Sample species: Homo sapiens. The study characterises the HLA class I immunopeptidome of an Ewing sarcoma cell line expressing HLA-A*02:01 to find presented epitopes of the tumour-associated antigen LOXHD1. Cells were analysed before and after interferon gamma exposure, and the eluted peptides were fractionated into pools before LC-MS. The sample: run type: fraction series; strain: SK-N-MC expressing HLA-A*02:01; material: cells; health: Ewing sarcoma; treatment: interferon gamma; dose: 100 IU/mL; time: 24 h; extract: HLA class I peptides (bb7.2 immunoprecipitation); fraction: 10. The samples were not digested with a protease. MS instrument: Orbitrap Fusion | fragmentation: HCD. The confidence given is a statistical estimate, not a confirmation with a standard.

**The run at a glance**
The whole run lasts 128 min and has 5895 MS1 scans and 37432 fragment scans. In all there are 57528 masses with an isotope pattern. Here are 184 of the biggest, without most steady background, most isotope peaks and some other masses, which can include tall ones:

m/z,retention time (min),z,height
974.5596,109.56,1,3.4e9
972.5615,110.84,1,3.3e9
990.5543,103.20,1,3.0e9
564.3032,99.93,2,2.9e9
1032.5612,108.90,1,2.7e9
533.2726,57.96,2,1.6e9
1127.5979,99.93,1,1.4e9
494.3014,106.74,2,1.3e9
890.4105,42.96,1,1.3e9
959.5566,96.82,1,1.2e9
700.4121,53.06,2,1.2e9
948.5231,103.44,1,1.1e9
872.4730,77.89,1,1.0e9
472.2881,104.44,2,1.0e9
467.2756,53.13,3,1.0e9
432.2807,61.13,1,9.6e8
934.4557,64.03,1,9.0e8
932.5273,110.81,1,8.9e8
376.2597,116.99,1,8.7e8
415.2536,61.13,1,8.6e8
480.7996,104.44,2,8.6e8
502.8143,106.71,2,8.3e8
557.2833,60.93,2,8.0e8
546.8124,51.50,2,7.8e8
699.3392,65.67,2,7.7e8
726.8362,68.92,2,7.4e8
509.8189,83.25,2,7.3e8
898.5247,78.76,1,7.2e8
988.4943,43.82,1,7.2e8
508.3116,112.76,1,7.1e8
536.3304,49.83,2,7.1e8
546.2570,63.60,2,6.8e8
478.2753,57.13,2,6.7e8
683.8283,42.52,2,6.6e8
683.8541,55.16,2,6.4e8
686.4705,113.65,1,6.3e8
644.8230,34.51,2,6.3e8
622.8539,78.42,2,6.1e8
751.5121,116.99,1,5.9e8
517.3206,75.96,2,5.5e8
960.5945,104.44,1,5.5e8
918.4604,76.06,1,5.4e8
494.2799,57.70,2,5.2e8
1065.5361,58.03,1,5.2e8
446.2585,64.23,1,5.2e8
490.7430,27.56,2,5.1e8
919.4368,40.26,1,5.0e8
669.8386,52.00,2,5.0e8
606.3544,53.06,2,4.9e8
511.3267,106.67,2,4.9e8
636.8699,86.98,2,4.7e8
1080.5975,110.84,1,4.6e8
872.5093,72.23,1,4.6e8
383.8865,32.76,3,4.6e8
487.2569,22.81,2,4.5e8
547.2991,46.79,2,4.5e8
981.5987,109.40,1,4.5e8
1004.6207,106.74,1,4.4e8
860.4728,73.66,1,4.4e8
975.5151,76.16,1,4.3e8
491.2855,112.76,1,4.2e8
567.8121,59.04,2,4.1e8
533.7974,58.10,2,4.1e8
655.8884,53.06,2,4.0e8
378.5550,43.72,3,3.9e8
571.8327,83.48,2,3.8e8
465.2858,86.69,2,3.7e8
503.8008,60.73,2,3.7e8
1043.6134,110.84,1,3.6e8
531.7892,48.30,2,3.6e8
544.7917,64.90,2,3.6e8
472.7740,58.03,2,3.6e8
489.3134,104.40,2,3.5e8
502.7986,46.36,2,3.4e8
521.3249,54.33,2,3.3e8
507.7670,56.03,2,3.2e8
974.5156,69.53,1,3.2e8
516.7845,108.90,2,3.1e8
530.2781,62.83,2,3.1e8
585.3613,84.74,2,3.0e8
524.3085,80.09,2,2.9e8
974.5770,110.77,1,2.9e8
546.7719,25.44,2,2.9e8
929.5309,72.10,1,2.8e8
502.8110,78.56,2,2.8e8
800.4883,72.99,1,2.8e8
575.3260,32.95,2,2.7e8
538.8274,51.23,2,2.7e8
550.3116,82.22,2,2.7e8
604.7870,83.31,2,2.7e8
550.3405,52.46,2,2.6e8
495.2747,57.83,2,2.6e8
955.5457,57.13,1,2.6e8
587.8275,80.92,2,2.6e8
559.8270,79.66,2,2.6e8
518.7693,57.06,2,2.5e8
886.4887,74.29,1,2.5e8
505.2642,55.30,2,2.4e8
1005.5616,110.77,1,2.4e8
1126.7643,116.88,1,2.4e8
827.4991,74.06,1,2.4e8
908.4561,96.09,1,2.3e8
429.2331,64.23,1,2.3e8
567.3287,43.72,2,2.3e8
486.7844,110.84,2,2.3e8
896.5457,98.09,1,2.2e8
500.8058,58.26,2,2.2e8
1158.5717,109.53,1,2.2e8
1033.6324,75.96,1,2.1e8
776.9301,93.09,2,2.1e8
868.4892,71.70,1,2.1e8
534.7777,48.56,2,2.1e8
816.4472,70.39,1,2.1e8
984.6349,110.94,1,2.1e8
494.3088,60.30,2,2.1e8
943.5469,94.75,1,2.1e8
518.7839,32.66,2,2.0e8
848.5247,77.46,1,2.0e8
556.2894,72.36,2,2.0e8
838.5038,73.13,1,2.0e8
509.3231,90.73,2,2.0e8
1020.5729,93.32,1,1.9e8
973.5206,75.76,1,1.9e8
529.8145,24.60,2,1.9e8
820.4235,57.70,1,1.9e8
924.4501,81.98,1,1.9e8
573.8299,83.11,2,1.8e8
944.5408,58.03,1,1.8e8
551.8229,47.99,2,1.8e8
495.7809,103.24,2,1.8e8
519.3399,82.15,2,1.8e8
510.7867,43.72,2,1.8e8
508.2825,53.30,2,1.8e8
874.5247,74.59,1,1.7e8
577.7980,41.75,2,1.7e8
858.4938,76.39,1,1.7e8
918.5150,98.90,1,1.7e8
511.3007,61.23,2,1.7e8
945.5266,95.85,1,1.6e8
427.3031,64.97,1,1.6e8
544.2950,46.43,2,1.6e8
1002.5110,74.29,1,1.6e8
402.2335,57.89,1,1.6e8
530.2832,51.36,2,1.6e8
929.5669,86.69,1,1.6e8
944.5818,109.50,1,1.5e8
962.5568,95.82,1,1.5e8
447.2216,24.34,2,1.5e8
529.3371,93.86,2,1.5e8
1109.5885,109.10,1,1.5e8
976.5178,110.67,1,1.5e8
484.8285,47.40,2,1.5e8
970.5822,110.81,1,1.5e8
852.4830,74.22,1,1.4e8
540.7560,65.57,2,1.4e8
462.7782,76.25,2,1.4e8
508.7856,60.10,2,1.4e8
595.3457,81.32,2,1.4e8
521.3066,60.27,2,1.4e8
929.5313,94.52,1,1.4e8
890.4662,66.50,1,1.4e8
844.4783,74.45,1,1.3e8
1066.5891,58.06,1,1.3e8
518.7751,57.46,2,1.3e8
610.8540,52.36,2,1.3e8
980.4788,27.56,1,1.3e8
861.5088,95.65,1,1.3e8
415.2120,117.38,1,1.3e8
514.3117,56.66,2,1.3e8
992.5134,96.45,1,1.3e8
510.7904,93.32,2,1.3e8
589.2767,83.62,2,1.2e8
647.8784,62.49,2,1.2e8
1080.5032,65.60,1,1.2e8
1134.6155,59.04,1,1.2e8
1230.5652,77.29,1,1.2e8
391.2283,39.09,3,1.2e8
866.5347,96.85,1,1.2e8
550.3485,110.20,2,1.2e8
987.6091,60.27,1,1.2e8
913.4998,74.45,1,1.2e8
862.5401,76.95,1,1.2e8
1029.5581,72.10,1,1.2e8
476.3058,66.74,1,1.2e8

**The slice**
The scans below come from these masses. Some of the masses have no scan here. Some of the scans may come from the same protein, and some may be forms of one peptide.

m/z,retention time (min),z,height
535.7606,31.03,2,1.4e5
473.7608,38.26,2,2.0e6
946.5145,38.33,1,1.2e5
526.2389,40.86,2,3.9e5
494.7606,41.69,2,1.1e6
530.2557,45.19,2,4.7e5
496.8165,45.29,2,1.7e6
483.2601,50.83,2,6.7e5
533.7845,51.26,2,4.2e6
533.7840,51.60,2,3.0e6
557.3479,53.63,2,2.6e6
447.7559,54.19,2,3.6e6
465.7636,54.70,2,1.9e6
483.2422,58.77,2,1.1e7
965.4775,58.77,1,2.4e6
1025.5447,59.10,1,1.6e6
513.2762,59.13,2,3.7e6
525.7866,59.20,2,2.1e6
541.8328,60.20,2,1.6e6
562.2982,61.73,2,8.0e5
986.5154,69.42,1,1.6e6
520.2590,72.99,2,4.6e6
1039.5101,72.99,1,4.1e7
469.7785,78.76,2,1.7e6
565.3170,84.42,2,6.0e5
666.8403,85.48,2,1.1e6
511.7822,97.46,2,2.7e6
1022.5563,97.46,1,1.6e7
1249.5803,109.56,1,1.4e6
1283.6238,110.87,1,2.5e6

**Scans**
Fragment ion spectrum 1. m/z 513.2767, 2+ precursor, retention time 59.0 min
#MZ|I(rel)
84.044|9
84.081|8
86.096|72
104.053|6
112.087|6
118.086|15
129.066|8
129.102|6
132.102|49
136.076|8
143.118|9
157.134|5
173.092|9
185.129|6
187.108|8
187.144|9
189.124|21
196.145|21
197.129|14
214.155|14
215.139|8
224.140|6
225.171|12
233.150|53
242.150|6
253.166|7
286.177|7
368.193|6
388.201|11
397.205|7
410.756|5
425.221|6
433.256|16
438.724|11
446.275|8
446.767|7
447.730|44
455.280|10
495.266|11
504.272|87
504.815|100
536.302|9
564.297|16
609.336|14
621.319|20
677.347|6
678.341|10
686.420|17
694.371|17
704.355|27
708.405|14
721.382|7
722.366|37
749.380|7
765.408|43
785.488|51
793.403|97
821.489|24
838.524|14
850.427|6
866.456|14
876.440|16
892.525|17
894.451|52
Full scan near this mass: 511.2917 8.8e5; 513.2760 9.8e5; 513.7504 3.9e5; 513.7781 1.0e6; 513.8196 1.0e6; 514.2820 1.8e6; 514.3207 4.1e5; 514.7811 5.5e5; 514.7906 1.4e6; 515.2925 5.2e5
Labelled peaks:
| m/z | ion |
|---|---|
| 132.102 | y1 +L |
| 233.150 | y2 +T |
| 433.256 | b3 +RLY |
| 564.297 | b4 +M |
| 621.319 | b5 +G |
| 722.366 | b6 +T |
| 793.403 | b7 +A |
| 397.205 | b7 2+ |
| 894.451 | b8 +T |
| 447.730 | b8 2+ |
| 215.139 | y2-H2O |
| 286.177 | y3-H2O |
| 253.166 | b2-NH3 |
| 704.355 | b6-H2O |
| 388.201 | b7-H2O 2+ |
| 876.440 | b8-H2O |
| 438.724 | b8-H2O 2+ |
| 536.302 | a4 |
| 694.371 | a6 |
| 765.408 | a7 |
| 866.456 | a8 |
| 504.272 | prec-H2O 2+ |
| 173.092 | internal TA |
| 86.096 | imm(L/I) |
| 104.053 | imm(M) |
| 112.087 | imm(R-NH3) |
| 136.076 | imm(Y) |
Candidates:
1. RLYMGTATL (secure, 99%)

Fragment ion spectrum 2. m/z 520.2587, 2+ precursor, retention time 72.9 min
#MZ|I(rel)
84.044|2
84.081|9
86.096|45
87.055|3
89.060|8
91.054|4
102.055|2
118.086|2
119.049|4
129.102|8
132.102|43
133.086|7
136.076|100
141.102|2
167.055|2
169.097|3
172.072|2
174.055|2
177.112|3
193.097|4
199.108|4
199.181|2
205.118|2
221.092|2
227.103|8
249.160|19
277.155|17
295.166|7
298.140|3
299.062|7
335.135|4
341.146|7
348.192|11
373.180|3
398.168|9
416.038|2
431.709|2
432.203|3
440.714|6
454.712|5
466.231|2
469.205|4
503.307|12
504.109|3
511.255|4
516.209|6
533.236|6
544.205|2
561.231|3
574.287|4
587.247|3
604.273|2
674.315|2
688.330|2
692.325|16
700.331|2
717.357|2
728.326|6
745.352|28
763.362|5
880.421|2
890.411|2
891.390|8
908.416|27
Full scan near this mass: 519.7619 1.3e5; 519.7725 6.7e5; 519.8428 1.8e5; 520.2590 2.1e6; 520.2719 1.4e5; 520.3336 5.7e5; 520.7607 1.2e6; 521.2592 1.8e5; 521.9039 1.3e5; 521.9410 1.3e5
Labelled peaks:
| m/z | ion |
|---|---|
| 132.102 | y1 +L |
| 295.166 | y2 +Y |
| 466.231 | y4 +NG |
| 692.325 | y6 +PE |
| 763.362 | y7 +A |
| 277.155 | b2 +YL |
| 348.192 | b3 +A |
| 574.287 | b5 +PE |
| 688.330 | b6 +N |
| 745.352 | b7 +G |
| 908.416 | b8 +Y |
| 674.315 | y6-H2O |
| 728.326 | b7-NH3 |
| 890.411 | b8-H2O |
| 891.390 | b8-NH3 |
| 249.160 | a2 |
| 717.357 | a7 |
| 880.421 | a8 |
| 511.255 | prec-H2O 2+ |
| 141.102 | internal AP-CO |
| 169.097 | internal AP |
| 172.072 | internal NG |
| 193.097 | internal GY-CO |
| 199.108 | internal PE-CO |
| 221.092 | internal GY |
| 227.103 | internal PE |
| 298.140 | internal APE |
| 335.135 | internal NGY |
| 341.146 | internal PEN |
| 398.168 | internal PENG |
| 561.231 | internal PENGY |
| 84.044 | imm(E-H2O) |
| 86.096 | imm(L/I) |
| 87.055 | imm(N) |
| 102.055 | imm(E) |
| 136.076 | imm(Y) |
Candidates:
1. YLAPENGYL (secure, 99%)

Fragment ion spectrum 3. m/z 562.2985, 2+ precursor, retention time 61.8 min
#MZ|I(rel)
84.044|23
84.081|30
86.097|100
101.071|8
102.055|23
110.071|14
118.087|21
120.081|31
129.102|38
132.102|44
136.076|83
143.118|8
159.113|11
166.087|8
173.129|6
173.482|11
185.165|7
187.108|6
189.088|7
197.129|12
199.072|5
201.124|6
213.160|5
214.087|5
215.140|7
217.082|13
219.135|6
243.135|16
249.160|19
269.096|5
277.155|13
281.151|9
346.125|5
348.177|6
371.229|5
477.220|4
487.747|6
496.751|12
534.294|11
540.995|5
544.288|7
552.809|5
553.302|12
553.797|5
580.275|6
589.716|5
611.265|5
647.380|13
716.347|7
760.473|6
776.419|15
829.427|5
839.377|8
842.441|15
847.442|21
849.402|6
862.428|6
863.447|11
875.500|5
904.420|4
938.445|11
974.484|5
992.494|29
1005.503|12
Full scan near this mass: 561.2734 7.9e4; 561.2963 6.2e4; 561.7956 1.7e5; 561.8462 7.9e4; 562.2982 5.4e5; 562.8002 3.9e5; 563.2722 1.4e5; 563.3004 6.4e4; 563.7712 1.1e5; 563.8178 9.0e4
Labelled peaks:
| m/z | ion |
|---|---|
| 132.102 | y1 +I |
| 348.177 | y3 +SE |
| 477.220 | y4 +E |
| 847.442 | y7 +KEI |
| 277.155 | b2 +YL |
| 534.294 | b4 +KE |
| 647.380 | b5 +I |
| 776.419 | b6 +E |
| 863.447 | b7 +S |
| 992.494 | b8 +E |
| 496.751 | b8 2+ |
| 243.135 | y2-H2O |
| 829.427 | y7-H2O |
| 974.484 | b8-H2O |
| 487.747 | b8-H2O 2+ |
| 249.160 | a2 |
| 189.088 | internal ES-CO |
| 199.072 | internal ES-H2O |
| 217.082 | internal ES |
| 346.125 | internal ESE |
| 371.229 | internal LKE |
| 84.044 | imm(E-H2O) |
| 84.081 | imm(K-NH3) |
| 86.097 | imm(L/I) |
| 102.055 | imm(E) |
| 136.076 | imm(Y) |
Candidates:
1. YLKEIESEI (secure, 99%)

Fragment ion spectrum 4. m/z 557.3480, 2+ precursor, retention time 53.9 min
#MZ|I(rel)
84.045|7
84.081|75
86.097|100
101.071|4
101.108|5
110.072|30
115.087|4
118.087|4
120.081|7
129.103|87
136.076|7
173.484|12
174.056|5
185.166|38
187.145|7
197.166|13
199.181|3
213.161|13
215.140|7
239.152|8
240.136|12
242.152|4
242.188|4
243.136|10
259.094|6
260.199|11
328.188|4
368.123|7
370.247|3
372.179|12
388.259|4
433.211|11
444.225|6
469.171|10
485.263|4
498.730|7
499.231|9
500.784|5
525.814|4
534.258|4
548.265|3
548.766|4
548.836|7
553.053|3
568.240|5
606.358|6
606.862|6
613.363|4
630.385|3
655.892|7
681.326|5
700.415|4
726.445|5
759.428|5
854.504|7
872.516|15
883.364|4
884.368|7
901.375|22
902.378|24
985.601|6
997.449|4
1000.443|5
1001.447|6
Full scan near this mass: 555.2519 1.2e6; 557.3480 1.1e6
Labelled peaks:
| m/z | ion |
|---|---|
| 260.199 | y2 +KL |
| 388.259 | y3 +Q |
| 630.385 | y5 +EI |
| 759.428 | y6 +E |
| 872.516 | y7 +I |
| 985.601 | y8 +I |
| 242.188 | b2 +KI |
| 613.363 | b5 +IEE |
| 726.445 | b6 +I |
| 854.504 | b7 +Q |
| 370.247 | y3-H2O |
| 101.108 | a1 |
| 548.836 | prec-NH3 2+ |
| 372.179 | internal IEE |
| 485.263 | internal IIEE |
| 84.045 | imm(E-H2O) |
| 84.081 | imm(K-NH3) |
| 86.097 | imm(L/I) |
| 101.071 | imm(Q) |
Candidates:
1. KIIEEIQKL (secure, 99%)

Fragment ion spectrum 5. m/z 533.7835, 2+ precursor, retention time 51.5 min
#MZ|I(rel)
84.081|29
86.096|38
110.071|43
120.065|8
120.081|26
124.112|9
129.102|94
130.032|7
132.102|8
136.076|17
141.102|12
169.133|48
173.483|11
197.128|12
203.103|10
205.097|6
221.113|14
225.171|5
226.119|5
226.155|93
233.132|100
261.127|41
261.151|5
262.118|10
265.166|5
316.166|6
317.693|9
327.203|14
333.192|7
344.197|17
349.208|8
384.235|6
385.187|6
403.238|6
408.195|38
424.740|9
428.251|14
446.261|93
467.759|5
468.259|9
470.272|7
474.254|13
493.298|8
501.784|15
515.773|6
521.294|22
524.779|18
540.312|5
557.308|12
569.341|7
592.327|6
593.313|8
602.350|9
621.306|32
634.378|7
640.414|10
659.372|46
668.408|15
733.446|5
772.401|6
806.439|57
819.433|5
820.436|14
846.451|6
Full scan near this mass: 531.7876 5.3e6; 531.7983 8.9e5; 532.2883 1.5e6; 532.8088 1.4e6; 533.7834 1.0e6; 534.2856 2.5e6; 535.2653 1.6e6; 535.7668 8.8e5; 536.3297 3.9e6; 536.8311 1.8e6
Labelled peaks:
| m/z | ion |
|---|---|
| 120.065 | y1 +T |
| 221.113 | y2 +T |
| 349.208 | y3 +K |
| 446.261 | y4 +P |
| 602.350 | y6 +GV |
| 659.372 | y7 +G |
| 806.439 | y8 +F |
| 261.127 | b2 +M(+15.99)L |
| 408.195 | b3 +F |
| 621.306 | b6 +GGV |
| 846.451 | b8 +PK |
| 474.254 | b9 2+ +T |
| 203.103 | y2-H2O |
| 428.251 | y4-H2O |
| 197.128 | b2-CH4SO |
| 344.197 | b3-CH4SO |
| 557.308 | b6-CH4SO |
| 233.132 | a2 |
| 593.313 | a6 |
| 501.784 | prec-CH4SO 2+ |
| 524.779 | prec-H2O 2+ |
| 205.097 | internal FG |
| 226.155 | internal PK |
| 262.118 | internal FGG |
| 327.203 | internal PKT |
| 84.081 | imm(K-NH3) |
| 86.096 | imm(L/I) |
| 120.081 | imm(F) |
Candidates:
1. M(+15.99)LFGGVPKTT (secure, 99%)

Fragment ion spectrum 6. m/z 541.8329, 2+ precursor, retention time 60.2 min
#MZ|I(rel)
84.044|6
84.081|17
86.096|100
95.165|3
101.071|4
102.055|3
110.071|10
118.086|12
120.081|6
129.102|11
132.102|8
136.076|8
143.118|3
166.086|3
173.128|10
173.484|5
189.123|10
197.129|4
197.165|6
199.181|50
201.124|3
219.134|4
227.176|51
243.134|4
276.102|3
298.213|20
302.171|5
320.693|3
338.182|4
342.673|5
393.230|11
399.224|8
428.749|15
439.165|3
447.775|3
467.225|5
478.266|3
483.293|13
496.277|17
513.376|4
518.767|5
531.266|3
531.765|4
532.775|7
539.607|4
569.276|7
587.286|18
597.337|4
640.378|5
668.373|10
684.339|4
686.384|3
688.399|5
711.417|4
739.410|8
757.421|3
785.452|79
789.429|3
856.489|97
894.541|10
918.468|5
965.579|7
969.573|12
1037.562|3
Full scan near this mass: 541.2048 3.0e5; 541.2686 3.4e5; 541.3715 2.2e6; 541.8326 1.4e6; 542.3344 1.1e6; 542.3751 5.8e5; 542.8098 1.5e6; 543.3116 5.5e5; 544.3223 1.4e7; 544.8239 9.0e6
Labelled peaks:
| m/z | ion |
|---|---|
| 118.086 | y1 +V |
| 189.123 | y2 +A |
| 688.399 | y6 |
| 785.452 | y7 +P |
| 393.230 | y7 2+ |
| 856.489 | y8 +A |
| 428.749 | y8 2+ |
| 969.573 | y9 +L |
| 227.176 | b2 +IL |
| 298.213 | b3 +A |
| 894.541 | b8 |
| 447.775 | b8 2+ |
| 965.579 | b9 +A |
| 483.293 | b9 2+ |
| 199.181 | a2 |
| 243.134 | internal EL |
| 597.337 | internal PTREL |
| 668.373 | internal PTRELA |
| 84.044 | imm(E-H2O) |
| 86.096 | imm(L/I) |
| 102.055 | imm(E) |
Candidates:
1. ILAPTRELAV (uncertain, 55%)
2. ILAPTREIAV (uncertain, 40%)
I/L variants: identical fragment masses.

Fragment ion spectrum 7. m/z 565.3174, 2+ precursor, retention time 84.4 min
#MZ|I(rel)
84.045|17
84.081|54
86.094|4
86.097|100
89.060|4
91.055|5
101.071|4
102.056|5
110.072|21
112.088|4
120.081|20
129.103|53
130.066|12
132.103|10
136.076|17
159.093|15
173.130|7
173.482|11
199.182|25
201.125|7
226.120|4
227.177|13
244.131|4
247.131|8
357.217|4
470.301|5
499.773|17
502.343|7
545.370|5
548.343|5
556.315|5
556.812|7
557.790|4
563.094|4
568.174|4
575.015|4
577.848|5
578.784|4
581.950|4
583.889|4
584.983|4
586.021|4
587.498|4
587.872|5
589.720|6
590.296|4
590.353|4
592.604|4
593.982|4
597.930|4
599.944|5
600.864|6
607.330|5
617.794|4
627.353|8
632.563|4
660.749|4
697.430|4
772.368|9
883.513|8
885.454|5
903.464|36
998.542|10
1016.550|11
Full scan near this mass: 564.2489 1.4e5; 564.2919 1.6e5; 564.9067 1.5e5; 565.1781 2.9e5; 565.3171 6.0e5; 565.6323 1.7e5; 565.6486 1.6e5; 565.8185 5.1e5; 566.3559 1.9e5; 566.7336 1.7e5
Labelled peaks:
| m/z | ion |
|---|---|
| 132.103 | y1 +L |
| 247.131 | y2 +D |
| 903.464 | y7 |
| 1016.550 | y8 +L |
| 227.177 | b2 +IL |
| 470.301 | b4 +DK |
| 697.430 | b6 +LN |
| 883.513 | b7 +W |
| 998.542 | b8 +D |
| 499.773 | b8 2+ |
| 885.454 | y7-H2O |
| 199.182 | a2 |
| 556.315 | prec-H2O 2+ |
| 556.812 | prec-NH3 2+ |
| 244.131 | internal DK |
| 357.217 | internal LDK |
| 84.081 | imm(K-NH3) |
| 86.097 | imm(L/I) |
| 159.093 | imm(W) |
Candidates:
1. ILDKLNWDL (secure, 99%)

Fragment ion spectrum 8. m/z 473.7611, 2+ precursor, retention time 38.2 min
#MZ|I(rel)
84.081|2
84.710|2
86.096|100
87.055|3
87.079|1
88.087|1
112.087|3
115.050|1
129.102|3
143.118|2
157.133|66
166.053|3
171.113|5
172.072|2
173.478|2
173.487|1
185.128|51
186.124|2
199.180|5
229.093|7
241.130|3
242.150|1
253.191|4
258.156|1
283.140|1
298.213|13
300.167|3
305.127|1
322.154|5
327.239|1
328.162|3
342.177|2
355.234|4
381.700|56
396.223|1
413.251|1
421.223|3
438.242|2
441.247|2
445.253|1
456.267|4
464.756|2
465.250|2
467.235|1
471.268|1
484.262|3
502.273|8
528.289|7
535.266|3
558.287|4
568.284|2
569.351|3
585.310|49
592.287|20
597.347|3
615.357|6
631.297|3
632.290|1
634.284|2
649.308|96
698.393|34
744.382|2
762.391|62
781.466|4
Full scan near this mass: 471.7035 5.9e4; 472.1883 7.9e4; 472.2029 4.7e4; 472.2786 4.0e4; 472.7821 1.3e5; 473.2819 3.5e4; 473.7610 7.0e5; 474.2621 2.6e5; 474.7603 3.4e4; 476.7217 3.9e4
Labelled peaks:
| m/z | ion |
|---|---|
| 166.053 | y1 +M(+15.99) |
| 322.154 | y2 +R |
| 421.223 | y3 +V |
| 535.266 | y4 +N |
| 592.287 | y5 +G |
| 649.308 | y6 +G |
| 762.391 | y7 +L |
| 381.700 | y7 2+ |
| 438.242 | y8 2+ +L |
| 185.128 | b2 +AL |
| 298.213 | b3 +L |
| 355.234 | b4 +G |
| 781.466 | b8 |
| 258.156 | y2-CH4SO |
| 305.127 | y2-NH3 |
| 471.268 | y4-CH4SO |
| 528.289 | y5-CH4SO |
| 585.310 | y6-CH4SO |
| 698.393 | y7-CH4SO |
| 157.133 | a2 |
| 327.239 | a4 |
| 464.756 | prec-H2O 2+ |
| 465.250 | prec-NH3 2+ |
| 115.050 | internal GG |
| 143.118 | internal LG-CO |
| 171.113 | internal LG |
| 172.072 | internal GN |
| 229.093 | internal GGN |
| 328.162 | internal GGNV |
| 342.177 | internal LGGN |
| 86.096 | imm(L/I) |
| 87.055 | imm(N) |
| 112.087 | imm(R-NH3) |
Candidates:
1. ALLGGNVRM(+15.99) (secure, 99%)

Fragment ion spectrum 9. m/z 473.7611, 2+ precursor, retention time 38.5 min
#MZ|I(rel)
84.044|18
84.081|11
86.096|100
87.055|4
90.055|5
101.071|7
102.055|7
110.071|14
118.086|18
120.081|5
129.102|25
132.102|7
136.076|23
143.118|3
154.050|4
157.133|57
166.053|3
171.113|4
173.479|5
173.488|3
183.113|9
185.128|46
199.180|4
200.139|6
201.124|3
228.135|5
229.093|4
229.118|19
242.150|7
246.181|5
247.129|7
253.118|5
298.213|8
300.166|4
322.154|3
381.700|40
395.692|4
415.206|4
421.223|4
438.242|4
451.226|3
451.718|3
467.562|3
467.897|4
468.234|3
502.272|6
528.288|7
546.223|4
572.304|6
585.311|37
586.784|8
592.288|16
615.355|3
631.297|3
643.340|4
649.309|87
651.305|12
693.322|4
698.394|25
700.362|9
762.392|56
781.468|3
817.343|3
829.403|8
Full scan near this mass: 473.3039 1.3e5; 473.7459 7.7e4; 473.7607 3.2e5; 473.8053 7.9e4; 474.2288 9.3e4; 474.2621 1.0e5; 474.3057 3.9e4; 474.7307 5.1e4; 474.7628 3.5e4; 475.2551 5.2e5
The same precursor as scan 8 and at about the same time. Recurring here: that scan's y1, y2, y3, y5, y6, y7, y7 2+ and y8 2+.
Labelled peaks:
| m/z | ion |
|---|---|
| 166.053 | y1 +M(+15.99) |
| 322.154 | y2 +R |
| 421.223 | y3 +V |
| 592.288 | y5 +GN |
| 649.309 | y6 +G |
| 762.392 | y7 +L |
| 381.700 | y7 2+ |
| 438.242 | y8 2+ +L |
| 185.128 | b2 +AL |
| 298.213 | b3 +L |
| 781.468 | b8 |
| 102.055 | y1-CH4SO |
| 528.288 | y5-CH4SO |
| 585.311 | y6-CH4SO |
| 698.394 | y7-CH4SO |
| 157.133 | a2 |
| 143.118 | internal LG-CO |
| 171.113 | internal LG |
| 228.135 | internal LGG |
| 229.093 | internal GGN |
| 86.096 | imm(L/I) |
| 87.055 | imm(N) |
Candidates:
1. ALLGGNVRM(+15.99) (secure, 99%)

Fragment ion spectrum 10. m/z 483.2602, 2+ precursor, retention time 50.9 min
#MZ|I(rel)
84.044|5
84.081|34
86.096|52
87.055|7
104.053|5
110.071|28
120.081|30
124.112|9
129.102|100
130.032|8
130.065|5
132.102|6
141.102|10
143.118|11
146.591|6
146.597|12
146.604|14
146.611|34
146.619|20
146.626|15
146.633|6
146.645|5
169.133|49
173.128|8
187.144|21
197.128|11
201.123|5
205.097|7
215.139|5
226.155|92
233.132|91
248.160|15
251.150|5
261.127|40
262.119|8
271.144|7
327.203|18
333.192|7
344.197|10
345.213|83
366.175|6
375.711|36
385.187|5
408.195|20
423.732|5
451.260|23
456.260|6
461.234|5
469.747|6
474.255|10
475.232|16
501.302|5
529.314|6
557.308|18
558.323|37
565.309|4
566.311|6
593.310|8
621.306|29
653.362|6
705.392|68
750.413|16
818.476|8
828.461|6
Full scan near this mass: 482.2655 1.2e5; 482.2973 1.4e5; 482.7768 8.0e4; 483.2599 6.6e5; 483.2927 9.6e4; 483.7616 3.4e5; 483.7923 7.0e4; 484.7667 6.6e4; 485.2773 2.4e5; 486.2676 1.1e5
Compared with scan 5, this peptide measures about 101.05 Da lighter. Recurring here: that scan's b2, b3 and b6. Moved by the same mass, divided by the ion's charge: scan 5's b9 2+ to 423.732 (b8 2+ here), y3 to 248.160 (y2 here), y4 to 345.213 (y3 here), y6 to 501.302 (y5 here), y7 to 558.323 (y6 here).
Labelled peaks:
| m/z | ion |
|---|---|
| 248.160 | y2 +KT |
| 345.213 | y3 +P |
| 501.302 | y5 +GV |
| 558.323 | y6 +G |
| 705.392 | y7 +F |
| 818.476 | y8 +L |
| 261.127 | b2 +M(+15.99)L |
| 408.195 | b3 +F |
| 621.306 | b6 +GGV |
| 423.732 | b8 2+ +PK |
| 327.203 | y3-H2O |
| 344.197 | y7-H2O 2+ |
| 197.128 | b2-CH4SO |
| 557.308 | b6-CH4SO |
| 233.132 | a2 |
| 593.310 | a6 |
| 451.260 | prec-CH4SO 2+ |
| 474.255 | prec-H2O 2+ |
| 205.097 | internal FG |
| 226.155 | internal PK |
| 262.119 | internal FGG |
| 84.081 | imm(K-NH3) |
| 86.096 | imm(L/I) |
| 104.053 | imm(M) |
| 120.081 | imm(F) |
Candidates:
1. M(+15.99)LFGGVPKT (secure, 99%)

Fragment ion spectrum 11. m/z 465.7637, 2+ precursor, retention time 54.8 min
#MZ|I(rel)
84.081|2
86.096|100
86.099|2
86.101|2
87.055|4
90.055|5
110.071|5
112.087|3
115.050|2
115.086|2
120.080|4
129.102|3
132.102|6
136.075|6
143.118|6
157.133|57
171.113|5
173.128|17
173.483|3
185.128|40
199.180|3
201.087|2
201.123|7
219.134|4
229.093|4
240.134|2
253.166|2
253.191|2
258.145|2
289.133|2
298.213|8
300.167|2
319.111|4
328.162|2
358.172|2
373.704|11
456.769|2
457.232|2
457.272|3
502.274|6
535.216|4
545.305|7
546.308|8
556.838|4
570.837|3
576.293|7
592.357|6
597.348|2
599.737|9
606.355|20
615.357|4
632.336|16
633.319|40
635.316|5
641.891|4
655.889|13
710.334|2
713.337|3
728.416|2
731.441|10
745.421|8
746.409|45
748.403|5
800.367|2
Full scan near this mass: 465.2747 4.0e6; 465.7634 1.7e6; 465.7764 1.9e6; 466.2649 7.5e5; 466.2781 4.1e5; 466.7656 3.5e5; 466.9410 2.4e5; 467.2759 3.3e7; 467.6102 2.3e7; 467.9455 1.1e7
Against scan 8, this peptide measures about 15.99 Da lighter. The peaks in common include scan 8's b2 and b3. Shifted by that mass, divided by the ion's charge: scan 8's y5 to 576.293, y6 to 633.319, y7 to 746.409, y7 2+ to 373.704.
Labelled peaks:
| m/z | ion |
|---|---|
| 576.293 | y5 |
| 633.319 | y6 +G |
| 746.409 | y7 +L |
| 373.704 | y7 2+ |
| 185.128 | b2 +AL |
| 298.213 | b3 +L |
| 289.133 | y2-NH3 |
| 157.133 | a2 |
| 115.050 | internal GG |
| 143.118 | internal LG-CO |
| 171.113 | internal LG |
| 229.093 | internal GGN |
| 328.162 | internal GGNV |
| 86.096 | imm(L/I) |
| 87.055 | imm(N) |
| 112.087 | imm(R-NH3) |
Candidates:
1. ALLGGNVRM (probable, 90%)

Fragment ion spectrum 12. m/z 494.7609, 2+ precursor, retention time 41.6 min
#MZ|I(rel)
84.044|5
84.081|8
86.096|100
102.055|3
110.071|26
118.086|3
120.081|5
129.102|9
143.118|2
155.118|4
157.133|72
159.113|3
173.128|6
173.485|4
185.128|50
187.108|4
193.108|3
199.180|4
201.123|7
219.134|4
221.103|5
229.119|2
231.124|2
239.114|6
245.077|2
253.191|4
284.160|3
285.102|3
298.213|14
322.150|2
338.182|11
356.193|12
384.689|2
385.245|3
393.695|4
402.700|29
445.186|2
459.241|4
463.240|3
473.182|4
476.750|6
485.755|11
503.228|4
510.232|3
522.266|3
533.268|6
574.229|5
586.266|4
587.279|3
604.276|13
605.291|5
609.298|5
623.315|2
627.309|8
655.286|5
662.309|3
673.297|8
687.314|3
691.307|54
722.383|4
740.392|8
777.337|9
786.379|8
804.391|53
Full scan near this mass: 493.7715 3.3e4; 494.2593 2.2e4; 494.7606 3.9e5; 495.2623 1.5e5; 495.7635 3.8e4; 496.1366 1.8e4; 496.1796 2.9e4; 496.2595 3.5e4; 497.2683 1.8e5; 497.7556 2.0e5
Labelled peaks:
| m/z | ion |
|---|---|
| 118.086 | y1 +V |
| 219.134 | y2 +T |
| 356.193 | y3 +H |
| 503.228 | y4 +M(+15.99) |
| 604.276 | y5 +T |
| 691.307 | y6 +S |
| 804.391 | y7 +L |
| 402.700 | y7 2+ |
| 459.241 | y8 2+ +L |
| 185.128 | b2 +AL |
| 298.213 | b3 +L |
| 385.245 | b4 +S |
| 201.123 | y2-H2O |
| 338.182 | y3-H2O |
| 586.266 | y5-H2O |
| 627.309 | y6-CH4SO |
| 673.297 | y6-H2O |
| 740.392 | y7-CH4SO |
| 786.379 | y7-H2O |
| 393.695 | y7-H2O 2+ |
| 157.133 | a2 |
| 485.755 | prec-H2O 2+ |
| 221.103 | internal HT-H2O |
| 239.114 | internal HT |
| 285.102 | internal M(+15.99)H |
| 473.182 | internal STM(+15.99)H |
| 86.096 | imm(L/I) |
| 110.071 | imm(H) |
Candidates:
1. ALLSTM(+15.99)HTV (secure, 99%)

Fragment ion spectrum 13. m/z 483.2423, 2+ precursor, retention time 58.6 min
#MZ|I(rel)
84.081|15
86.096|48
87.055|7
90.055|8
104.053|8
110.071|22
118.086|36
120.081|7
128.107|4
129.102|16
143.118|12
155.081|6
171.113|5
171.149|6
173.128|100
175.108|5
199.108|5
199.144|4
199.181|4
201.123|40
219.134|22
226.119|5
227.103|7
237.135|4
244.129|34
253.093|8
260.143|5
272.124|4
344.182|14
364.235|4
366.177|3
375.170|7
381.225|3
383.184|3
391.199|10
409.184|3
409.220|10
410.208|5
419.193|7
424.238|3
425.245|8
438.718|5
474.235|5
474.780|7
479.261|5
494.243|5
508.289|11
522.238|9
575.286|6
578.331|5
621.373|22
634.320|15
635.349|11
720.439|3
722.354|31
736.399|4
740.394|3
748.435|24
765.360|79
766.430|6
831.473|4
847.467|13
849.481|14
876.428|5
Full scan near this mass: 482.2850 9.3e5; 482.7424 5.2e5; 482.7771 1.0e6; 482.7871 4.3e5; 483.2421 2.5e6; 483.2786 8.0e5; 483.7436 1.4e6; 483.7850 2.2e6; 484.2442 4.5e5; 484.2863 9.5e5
Labelled peaks:
| m/z | ion |
|---|---|
| 90.055 | y1 +A |
| 244.129 | y3 +PG |
| 391.199 | y4 +F |
| 634.320 | y6 +KD |
| 765.360 | y7 +M |
| 383.184 | y7 2+ |
| 201.123 | b2 +SL |
| 575.286 | b5 +MKD |
| 722.354 | b6 +F |
| 410.208 | b7 2+ +P |
| 876.428 | b8 +G |
| 438.718 | b8 2+ |
| 226.119 | y3-H2O |
| 173.128 | a2 |
| 474.235 | prec-H2O 2+ |
| 155.081 | internal PG |
| 260.143 | internal MK |
| 375.170 | internal MKD |
| 522.238 | internal MKDF |
| 84.081 | imm(K-NH3) |
| 86.096 | imm(L/I) |
| 104.053 | imm(M) |
| 120.081 | imm(F) |
Candidates:
1. SLMKDFPGA (secure, 99%)

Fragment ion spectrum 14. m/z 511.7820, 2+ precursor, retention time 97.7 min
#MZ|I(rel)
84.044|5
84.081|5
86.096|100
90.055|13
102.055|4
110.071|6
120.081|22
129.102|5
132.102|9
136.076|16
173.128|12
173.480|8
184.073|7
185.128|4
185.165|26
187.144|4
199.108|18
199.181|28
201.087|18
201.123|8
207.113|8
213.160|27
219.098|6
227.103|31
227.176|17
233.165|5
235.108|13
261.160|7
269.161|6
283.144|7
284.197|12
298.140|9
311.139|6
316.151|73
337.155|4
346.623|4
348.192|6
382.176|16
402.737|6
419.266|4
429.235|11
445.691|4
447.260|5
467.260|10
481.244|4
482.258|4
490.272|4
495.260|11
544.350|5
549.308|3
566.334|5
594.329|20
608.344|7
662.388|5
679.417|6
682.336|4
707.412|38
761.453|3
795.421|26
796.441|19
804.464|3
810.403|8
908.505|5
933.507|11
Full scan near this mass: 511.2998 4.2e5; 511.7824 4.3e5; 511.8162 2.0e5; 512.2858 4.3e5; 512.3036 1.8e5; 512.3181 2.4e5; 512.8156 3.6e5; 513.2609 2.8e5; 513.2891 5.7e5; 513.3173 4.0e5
Labelled peaks:
| m/z | ion |
|---|---|
| 90.055 | y1 +A |
| 219.098 | y2 +E |
| 316.151 | y3 +P |
| 429.235 | y4 +L |
| 810.403 | y7 +AYF |
| 213.160 | b2 +VL |
| 284.197 | b3 +A |
| 447.260 | b4 +Y |
| 594.329 | b5 +F |
| 707.412 | b6 +L |
| 804.464 | b7 +P |
| 933.507 | b8 +E |
| 201.087 | y2-H2O |
| 298.140 | y3-H2O |
| 185.165 | a2 |
| 419.266 | a4 |
| 566.334 | a5 |
| 679.417 | a6 |
| 185.128 | internal LA |
| 199.108 | internal PE-CO |
| 207.113 | internal AY-CO |
| 227.103 | internal PE |
| 233.165 | internal FL-CO |
| 235.108 | internal AY |
| 261.160 | internal FL |
| 283.144 | internal YF-CO |
| 311.139 | internal YF |
| 348.192 | internal LAY |
| 382.176 | internal AYF |
| 495.260 | internal LAYF |
| 84.044 | imm(E-H2O) |
| 86.096 | imm(L/I) |
| 102.055 | imm(E) |
| 120.081 | imm(F) |
| 136.076 | imm(Y) |
Candidates:
1. VLAYFLPEA (secure, 99%)

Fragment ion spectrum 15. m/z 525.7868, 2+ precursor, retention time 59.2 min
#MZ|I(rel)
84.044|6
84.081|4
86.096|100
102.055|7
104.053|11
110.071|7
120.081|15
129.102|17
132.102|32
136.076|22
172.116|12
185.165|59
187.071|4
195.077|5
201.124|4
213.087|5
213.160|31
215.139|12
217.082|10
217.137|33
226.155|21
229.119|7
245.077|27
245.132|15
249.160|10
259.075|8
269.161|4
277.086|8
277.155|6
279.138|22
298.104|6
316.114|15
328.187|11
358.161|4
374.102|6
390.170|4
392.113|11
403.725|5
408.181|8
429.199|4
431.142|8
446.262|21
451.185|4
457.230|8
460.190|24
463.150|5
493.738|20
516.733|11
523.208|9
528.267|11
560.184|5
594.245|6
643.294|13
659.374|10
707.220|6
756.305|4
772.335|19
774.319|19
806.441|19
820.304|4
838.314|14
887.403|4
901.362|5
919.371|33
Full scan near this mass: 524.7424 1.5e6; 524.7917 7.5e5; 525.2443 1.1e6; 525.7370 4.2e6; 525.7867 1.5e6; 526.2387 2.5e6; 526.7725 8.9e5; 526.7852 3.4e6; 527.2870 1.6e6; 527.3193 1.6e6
Relative to scan 5, the neutral mass is about 15.99 Da lighter. Recurring here: scan 5's y4, y7 and y8. Moved by the same mass: scan 5's b2 to 245.132.
Labelled peaks:
| m/z | ion |
|---|---|
| 446.262 | y4 |
| 659.374 | y7 +GGV |
| 806.441 | y8 +F |
| 403.725 | y8 2+ |
| 245.132 | b2 +ML |
| 102.055 | y1-H2O |
| 217.137 | a2 |
| 84.081 | imm(K-NH3) |
| 86.096 | imm(L/I) |
| 104.053 | imm(M) |
| 120.081 | imm(F) |
Candidates:
1. MLFGGVPKTT (probable, 90%)
Probable second peptide in the scan: VLDEADEM(+15.99)L, 2+, precursor 525.74. Ions: y1 132.102, b2 213.160, y2 279.138, b3 328.187, y3 408.181, b4 457.230, y4 523.208, b5 528.267, y5 594.245, b6 643.294, b7 772.335, y7 838.314, b8 919.371

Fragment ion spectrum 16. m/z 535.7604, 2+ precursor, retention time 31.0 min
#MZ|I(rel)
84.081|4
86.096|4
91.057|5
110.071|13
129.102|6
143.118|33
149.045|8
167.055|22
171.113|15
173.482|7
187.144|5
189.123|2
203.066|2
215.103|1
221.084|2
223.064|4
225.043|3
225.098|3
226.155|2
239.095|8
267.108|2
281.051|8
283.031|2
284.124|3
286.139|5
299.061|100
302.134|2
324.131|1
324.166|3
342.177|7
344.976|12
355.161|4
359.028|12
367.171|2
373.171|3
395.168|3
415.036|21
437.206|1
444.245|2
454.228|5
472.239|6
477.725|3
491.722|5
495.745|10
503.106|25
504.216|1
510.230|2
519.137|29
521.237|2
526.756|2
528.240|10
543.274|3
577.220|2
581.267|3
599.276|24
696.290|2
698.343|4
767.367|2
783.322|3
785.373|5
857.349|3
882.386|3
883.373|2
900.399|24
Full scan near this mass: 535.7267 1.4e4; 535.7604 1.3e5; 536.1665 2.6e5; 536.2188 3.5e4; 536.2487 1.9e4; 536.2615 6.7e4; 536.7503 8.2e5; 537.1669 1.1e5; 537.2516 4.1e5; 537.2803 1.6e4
Labelled peaks:
| m/z | ion |
|---|---|
| 342.177 | y3 +HSV |
| 528.240 | y5 +GE |
| 599.276 | y6 +A |
| 698.343 | y7 +V |
| 785.373 | y8 +S |
| 900.399 | y9 +D |
| 171.113 | b2 +AV |
| 286.139 | b3 +D |
| 373.171 | b4 +S |
| 472.239 | b5 +V |
| 543.274 | b6 +A |
| 324.166 | y3-H2O |
| 510.230 | y5-H2O |
| 581.267 | y6-H2O |
| 767.367 | y8-H2O |
| 882.386 | y9-H2O |
| 355.161 | b4-H2O |
| 454.228 | b5-H2O |
| 143.118 | a2 |
| 444.245 | a5 |
| 526.756 | prec-H2O 2+ |
| 284.124 | internal VDS-H2O |
| 302.134 | internal VDS |
| 324.131 | internal GEH |
| 395.168 | internal AGEH |
| 110.071 | imm(H) |
Candidates:
1. AVDSVAGEHSV (secure, 99%)

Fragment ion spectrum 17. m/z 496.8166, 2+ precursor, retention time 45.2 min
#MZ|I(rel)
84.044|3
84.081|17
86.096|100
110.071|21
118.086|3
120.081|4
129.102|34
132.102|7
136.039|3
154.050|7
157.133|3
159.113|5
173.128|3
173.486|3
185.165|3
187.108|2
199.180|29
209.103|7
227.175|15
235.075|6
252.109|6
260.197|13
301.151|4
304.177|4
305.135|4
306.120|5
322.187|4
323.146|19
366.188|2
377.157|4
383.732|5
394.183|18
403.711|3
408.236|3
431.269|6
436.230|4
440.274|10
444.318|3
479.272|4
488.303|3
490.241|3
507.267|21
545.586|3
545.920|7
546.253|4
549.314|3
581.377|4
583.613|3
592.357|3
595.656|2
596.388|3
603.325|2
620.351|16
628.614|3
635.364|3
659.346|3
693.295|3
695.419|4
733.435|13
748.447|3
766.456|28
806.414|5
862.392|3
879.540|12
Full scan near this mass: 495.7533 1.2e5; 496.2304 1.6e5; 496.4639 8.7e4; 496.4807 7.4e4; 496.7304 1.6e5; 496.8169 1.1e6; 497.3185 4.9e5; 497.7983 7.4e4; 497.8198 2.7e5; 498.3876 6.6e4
Labelled peaks:
| m/z | ion |
|---|---|
| 132.102 | y1 +L |
| 260.197 | y2 +K |
| 444.318 | y4 +AI |
| 581.377 | y5 +H |
| 695.419 | y6 +N |
| 766.456 | y7 +A |
| 383.732 | y7 2+ |
| 879.540 | y8 +L |
| 440.274 | y8 2+ |
| 227.175 | b2 +IL |
| 549.314 | b5 +ANH |
| 620.351 | b6 +A |
| 733.435 | b7 +I |
| 431.269 | b8 2+ +K |
| 603.325 | b6-NH3 |
| 199.180 | a2 |
| 592.357 | a6 |
| 488.303 | prec-NH3 2+ |
| 209.103 | internal HA |
| 252.109 | internal NH |
| 322.187 | internal HAI |
| 323.146 | internal ANH |
| 394.183 | internal ANHA |
| 436.230 | internal LANH |
| 84.081 | imm(K-NH3) |
| 86.096 | imm(L/I) |
| 110.071 | imm(H) |
Candidates:
1. ILANHAIKL (secure, 99%)

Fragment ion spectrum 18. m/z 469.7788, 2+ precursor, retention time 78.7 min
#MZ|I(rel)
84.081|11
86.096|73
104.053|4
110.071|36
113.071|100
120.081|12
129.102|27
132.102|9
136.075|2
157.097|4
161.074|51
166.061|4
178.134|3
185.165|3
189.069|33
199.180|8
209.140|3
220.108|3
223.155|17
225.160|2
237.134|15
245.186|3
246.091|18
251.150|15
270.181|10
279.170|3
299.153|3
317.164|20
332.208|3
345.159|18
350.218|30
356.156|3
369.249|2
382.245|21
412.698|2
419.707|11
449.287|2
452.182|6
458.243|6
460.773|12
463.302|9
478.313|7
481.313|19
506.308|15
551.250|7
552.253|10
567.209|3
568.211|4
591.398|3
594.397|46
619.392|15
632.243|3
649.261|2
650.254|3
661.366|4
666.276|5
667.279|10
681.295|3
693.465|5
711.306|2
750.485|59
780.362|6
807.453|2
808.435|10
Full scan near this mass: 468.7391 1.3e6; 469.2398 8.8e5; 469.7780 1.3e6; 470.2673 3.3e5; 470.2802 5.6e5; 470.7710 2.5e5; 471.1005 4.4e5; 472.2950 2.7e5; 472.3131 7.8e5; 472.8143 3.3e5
Labelled peaks:
| m/z | ion |
|---|---|
| 132.102 | y1 +I |
| 245.186 | y2 +I |
| 382.245 | y3 +H |
| 481.313 | y4 +V |
| 594.397 | y5 +I |
| 693.465 | y6 +V |
| 750.485 | y7 +G |
| 189.069 | b2 +GM |
| 246.091 | b3 +G |
| 345.159 | b4 +V |
| 458.243 | b5 +I |
| 807.453 | b8 +VHI |
| 463.302 | y4-H2O |
| 161.074 | a2 |
| 317.164 | a4 |
| 460.773 | prec-H2O 2+ |
| 129.102 | internal GV-CO |
| 157.097 | internal GV |
| 209.140 | internal VH-CO |
| 223.155 | internal HI-CO |
| 237.134 | internal VH |
| 251.150 | internal HI |
| 270.181 | internal GVI |
| 350.218 | internal IVH |
| 369.249 | internal GVIV |
| 449.287 | internal VIVH |
| 86.096 | imm(L/I) |
| 104.053 | imm(M) |
| 110.071 | imm(H) |
Candidates:
1. GMGVIVHII (secure, 99%)

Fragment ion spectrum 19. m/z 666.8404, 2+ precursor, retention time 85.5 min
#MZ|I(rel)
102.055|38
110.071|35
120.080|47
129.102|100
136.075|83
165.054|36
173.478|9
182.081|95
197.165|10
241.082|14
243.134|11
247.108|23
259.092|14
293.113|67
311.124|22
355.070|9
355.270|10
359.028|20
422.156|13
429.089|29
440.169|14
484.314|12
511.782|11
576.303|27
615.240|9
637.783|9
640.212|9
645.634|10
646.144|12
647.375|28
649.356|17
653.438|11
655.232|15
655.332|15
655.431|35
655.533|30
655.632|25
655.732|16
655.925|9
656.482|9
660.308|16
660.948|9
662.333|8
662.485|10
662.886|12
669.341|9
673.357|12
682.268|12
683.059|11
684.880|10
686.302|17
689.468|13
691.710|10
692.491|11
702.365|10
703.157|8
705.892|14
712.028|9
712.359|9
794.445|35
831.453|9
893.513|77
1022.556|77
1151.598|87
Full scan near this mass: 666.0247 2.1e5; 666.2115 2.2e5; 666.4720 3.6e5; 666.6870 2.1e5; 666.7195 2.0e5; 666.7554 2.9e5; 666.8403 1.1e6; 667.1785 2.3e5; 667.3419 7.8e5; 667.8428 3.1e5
Labelled peaks:
| m/z | ion |
|---|---|
| 182.081 | y1 +Y |
| 311.124 | y2 +E |
| 440.169 | y3 +E |
| 686.302 | y5 +FV |
| 355.270 | b3 +KLL |
| 484.314 | b4 +E |
| 647.375 | b5 +Y |
| 794.445 | b6 +F |
| 893.513 | b7 +V |
| 1022.556 | b8 +E |
| 511.782 | b8 2+ |
| 1151.598 | b9 +E |
| 576.303 | b9 2+ |
| 293.113 | y2-H2O |
| 422.156 | y3-H2O |
| 241.082 | internal EE-H2O |
| 243.134 | internal LE |
| 259.092 | internal EE |
| 102.055 | imm(E) |
| 120.080 | imm(F) |
| 136.075 | imm(Y) |
Candidates:
1. KLLEYFVEEY (secure, 99%)

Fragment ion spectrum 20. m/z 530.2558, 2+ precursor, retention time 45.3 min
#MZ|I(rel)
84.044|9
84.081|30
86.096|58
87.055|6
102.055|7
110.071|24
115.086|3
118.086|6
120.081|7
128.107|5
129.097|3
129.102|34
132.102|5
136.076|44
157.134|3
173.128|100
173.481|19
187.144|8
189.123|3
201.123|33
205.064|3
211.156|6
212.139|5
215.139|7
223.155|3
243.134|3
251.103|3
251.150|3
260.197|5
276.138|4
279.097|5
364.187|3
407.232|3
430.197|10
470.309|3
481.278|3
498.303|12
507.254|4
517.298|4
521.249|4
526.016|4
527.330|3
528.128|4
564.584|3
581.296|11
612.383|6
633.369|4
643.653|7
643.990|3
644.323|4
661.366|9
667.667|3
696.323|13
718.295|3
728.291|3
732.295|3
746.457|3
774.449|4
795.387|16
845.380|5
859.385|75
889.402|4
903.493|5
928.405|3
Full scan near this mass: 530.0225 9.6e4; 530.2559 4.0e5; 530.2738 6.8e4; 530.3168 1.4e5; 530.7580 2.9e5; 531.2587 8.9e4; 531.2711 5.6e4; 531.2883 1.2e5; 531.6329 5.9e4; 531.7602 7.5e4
Labelled peaks:
| m/z | ion |
|---|---|
| 132.102 | y1 +L |
| 260.197 | y2 +K |
| 407.232 | y3 +M(+15.99) |
| 581.296 | y5 +SS |
| 696.323 | y6 +D |
| 859.385 | y7 +Y |
| 430.197 | y7 2+ |
| 201.123 | b2 +SI |
| 364.187 | b3 +Y |
| 928.405 | b8 |
| 517.298 | y5-CH4SO |
| 795.387 | y7-CH4SO |
| 173.128 | a2 |
| 521.249 | prec-H2O 2+ |
| 251.103 | internal YD-CO |
| 276.138 | internal M(+15.99)K |
| 279.097 | internal YD |
| 84.081 | imm(K-NH3) |
| 86.096 | imm(L/I) |
| 136.076 | imm(Y) |
Candidates:
1. SIYDSSM(+15.99)KL (secure, 99%)

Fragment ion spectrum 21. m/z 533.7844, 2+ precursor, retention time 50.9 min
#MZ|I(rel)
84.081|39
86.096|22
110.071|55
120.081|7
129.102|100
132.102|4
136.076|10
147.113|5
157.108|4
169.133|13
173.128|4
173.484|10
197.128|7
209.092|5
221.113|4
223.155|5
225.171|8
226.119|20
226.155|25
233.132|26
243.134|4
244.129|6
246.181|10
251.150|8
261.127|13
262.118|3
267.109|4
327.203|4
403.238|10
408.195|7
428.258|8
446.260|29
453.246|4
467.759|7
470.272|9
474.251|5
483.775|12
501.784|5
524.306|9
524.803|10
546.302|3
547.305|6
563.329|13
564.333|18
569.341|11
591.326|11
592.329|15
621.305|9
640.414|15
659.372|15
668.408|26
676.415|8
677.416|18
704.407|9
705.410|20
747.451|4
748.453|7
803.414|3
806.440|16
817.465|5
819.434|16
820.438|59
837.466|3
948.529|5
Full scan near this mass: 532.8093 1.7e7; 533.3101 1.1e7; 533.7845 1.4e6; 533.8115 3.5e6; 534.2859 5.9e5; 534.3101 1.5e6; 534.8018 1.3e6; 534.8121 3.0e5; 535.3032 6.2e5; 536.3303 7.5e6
The same precursor as scan 5. Recurring here: scan 5's b2, b3, b6, b9 2+, y2, y4, y7 and y8.
Labelled peaks:
| m/z | ion |
|---|---|
| 221.113 | y2 +TT |
| 446.260 | y4 +PK |
| 659.372 | y7 +GGV |
| 806.440 | y8 +F |
| 261.127 | b2 +M(+15.99)L |
| 408.195 | b3 +F |
| 621.305 | b6 +GGV |
| 474.251 | b9 2+ +PKT |
| 197.128 | b2-CH4SO |
| 233.132 | a2 |
| 501.784 | prec-CH4SO 2+ |
| 84.081 | imm(K-NH3) |
| 86.096 | imm(L/I) |
| 120.081 | imm(F) |
Candidates:
1. M(+15.99)LFGGVPKTT (secure, 99%)
Probable second peptide in the scan: RLASYLDKV, 2+, precursor 532.81. Ions: y2 246.181, b4 428.258, b5 591.326, b6 704.407, b7 819.434

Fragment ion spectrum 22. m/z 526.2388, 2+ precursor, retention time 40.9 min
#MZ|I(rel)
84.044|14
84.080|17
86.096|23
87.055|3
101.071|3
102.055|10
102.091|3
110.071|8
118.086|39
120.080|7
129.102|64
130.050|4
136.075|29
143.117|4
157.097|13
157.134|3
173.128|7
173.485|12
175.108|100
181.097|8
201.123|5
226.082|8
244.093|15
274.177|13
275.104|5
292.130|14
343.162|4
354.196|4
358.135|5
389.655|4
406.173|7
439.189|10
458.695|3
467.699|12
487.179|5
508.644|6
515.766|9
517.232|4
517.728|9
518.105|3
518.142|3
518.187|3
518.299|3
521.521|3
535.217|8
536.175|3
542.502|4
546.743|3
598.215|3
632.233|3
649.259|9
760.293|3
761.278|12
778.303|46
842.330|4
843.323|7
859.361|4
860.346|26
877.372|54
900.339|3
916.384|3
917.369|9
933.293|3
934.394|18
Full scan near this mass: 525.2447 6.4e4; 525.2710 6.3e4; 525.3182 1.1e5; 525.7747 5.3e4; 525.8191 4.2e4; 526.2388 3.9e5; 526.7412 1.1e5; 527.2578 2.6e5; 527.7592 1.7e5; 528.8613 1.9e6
Labelled peaks:
| m/z | ion |
|---|---|
| 118.086 | y1 +V |
| 175.108 | y2 +G |
| 274.177 | y3 +V |
| 292.130 | b2 +YQ |
| 406.173 | b3 +N |
| 535.217 | b4 +E |
| 649.259 | b5 +N |
| 778.303 | b6 +E |
| 877.372 | b7 +V |
| 934.394 | b8 +G |
| 157.097 | y2-H2O |
| 275.104 | b2-NH3 |
| 518.187 | b4-NH3 |
| 632.233 | b5-NH3 |
| 760.293 | b6-H2O |
| 761.278 | b6-NH3 |
| 859.361 | b7-H2O |
| 860.346 | b7-NH3 |
| 916.384 | b8-H2O |
| 917.369 | b8-NH3 |
| 517.232 | prec-H2O 2+ |
| 517.728 | prec-NH3 2+ |
| 226.082 | internal NE-H2O |
| 244.093 | internal NE |
| 343.162 | internal NEV |
| 358.135 | internal NEN |
| 487.179 | internal NENE |
| 84.044 | imm(E-H2O) |
| 87.055 | imm(N) |
| 101.071 | imm(Q) |
| 102.055 | imm(E) |
| 136.075 | imm(Y) |
Candidates:
1. YQNENEVGV (secure, 98%)

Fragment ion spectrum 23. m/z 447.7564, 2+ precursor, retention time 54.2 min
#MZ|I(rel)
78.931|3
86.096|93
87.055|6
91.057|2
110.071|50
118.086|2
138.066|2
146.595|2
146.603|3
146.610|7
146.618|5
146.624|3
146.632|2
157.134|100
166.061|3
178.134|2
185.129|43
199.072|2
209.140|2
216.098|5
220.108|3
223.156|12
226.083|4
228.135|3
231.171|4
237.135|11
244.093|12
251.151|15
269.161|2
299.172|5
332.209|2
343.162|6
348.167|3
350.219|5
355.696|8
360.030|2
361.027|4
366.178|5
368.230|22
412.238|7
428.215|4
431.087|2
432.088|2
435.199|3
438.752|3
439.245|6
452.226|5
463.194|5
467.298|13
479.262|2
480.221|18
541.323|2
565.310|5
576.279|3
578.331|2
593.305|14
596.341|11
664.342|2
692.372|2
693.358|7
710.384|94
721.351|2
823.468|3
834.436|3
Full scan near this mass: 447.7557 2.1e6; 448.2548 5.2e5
Labelled peaks:
| m/z | ion |
|---|---|
| 118.086 | y1 +V |
| 231.171 | y2 +L |
| 368.230 | y3 +H |
| 467.298 | y4 +V |
| 596.341 | y5 +E |
| 710.384 | y6 +N |
| 355.696 | y6 2+ |
| 823.468 | y7 +L |
| 412.238 | y7 2+ |
| 185.129 | b2 +AL |
| 299.172 | b3 +N |
| 428.215 | b4 +E |
| 664.342 | b6 +VH |
| 350.219 | y3-H2O |
| 578.331 | y5-H2O |
| 692.372 | y6-H2O |
| 693.358 | y6-NH3 |
| 157.134 | a2 |
| 438.752 | prec-H2O 2+ |
| 439.245 | prec-NH3 2+ |
| 209.140 | internal VH-CO |
| 216.098 | internal NE-CO |
| 223.156 | internal HL-CO |
| 226.083 | internal NE-H2O |
| 228.135 | internal LN |
| 237.135 | internal VH |
| 244.093 | internal NE |
| 251.151 | internal HL |
| 343.162 | internal NEV |
| 348.167 | internal EVH-H2O |
| 366.178 | internal EVH |
| 479.262 | internal EVHL |
| 480.221 | internal NEVH |
| 86.096 | imm(L/I) |
| 87.055 | imm(N) |
| 110.071 | imm(H) |
Candidates:
1. ALNEVHLV (secure, 99%)

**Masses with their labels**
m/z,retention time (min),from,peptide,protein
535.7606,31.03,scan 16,AVDSVAGEHSV,UBR4
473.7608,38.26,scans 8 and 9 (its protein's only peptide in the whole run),ALLGGNVRM(+15.99),ACSL4 (rests on one peptide)
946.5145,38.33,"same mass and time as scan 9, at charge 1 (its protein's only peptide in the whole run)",ALLGGNVRM(+15.99),ACSL4 (rests on one peptide)
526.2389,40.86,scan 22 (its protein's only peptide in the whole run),YQNENEVGV,AKR1B1 (rests on one peptide)
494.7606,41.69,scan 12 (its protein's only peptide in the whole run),ALLSTM(+15.99)HTV,DNAJC6 (rests on one peptide)
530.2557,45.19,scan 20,SIYDSSM(+15.99)KL,POLQ
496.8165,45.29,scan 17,ILANHAIKL,UBR4
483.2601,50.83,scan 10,M(+15.99)LFGGVPKT,MCM6
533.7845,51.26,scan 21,M(+15.99)LFGGVPKTT,MCM6
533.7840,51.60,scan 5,M(+15.99)LFGGVPKTT,MCM6
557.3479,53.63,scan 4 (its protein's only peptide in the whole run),KIIEEIQKL,WIZ (rests on one peptide)
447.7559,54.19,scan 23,ALNEVHLV,UBR4
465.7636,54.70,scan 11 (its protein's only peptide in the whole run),ALLGGNVRM,ACSL4 (rests on one peptide)
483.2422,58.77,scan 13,SLMKDFPGA,EPB41L2
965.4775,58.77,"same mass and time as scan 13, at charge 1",SLMKDFPGA,EPB41L2
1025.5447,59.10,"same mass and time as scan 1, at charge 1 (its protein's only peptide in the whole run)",RLYMGTATL,NXT1 (rests on one peptide)
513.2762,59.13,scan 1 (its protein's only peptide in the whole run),RLYMGTATL,NXT1 (rests on one peptide)
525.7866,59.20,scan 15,MLFGGVPKTT,MCM6
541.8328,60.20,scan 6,ILAPTRELAV (I or L uncertain),EIF4A3 (or a close relative)
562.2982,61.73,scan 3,YLKEIESEI,MCM6
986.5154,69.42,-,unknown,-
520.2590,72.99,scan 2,YLAPENGYL,SNRNP70
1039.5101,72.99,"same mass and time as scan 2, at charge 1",YLAPENGYL,SNRNP70
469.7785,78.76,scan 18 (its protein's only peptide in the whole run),GMGVIVHII,PSMB3 (rests on one peptide)
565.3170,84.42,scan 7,ILDKLNWDL,CCNI
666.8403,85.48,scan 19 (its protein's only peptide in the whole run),KLLEYFVEEY,GTF2H2C (or a close relative) (rests on one peptide)
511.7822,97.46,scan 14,VLAYFLPEA,MCM2
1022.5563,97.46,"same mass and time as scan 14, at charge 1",VLAYFLPEA,MCM2
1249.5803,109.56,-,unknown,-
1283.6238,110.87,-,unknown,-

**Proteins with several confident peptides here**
- Scans 3, 5, 10, 15 and 21: 3 peptides of DNA replication licensing factor MCM6 (MCM6, Q14566). These scans cover residues 371-380 and 752-760 of its 821 residues.
- Scans 16, 17 and 23: 3 peptides of E3 ubiquitin-protein ligase UBR4 (UBR4, Q5T4S7). These scans cover residues 475-483, 2901-2911 and 3047-3054 of its 5183 residues.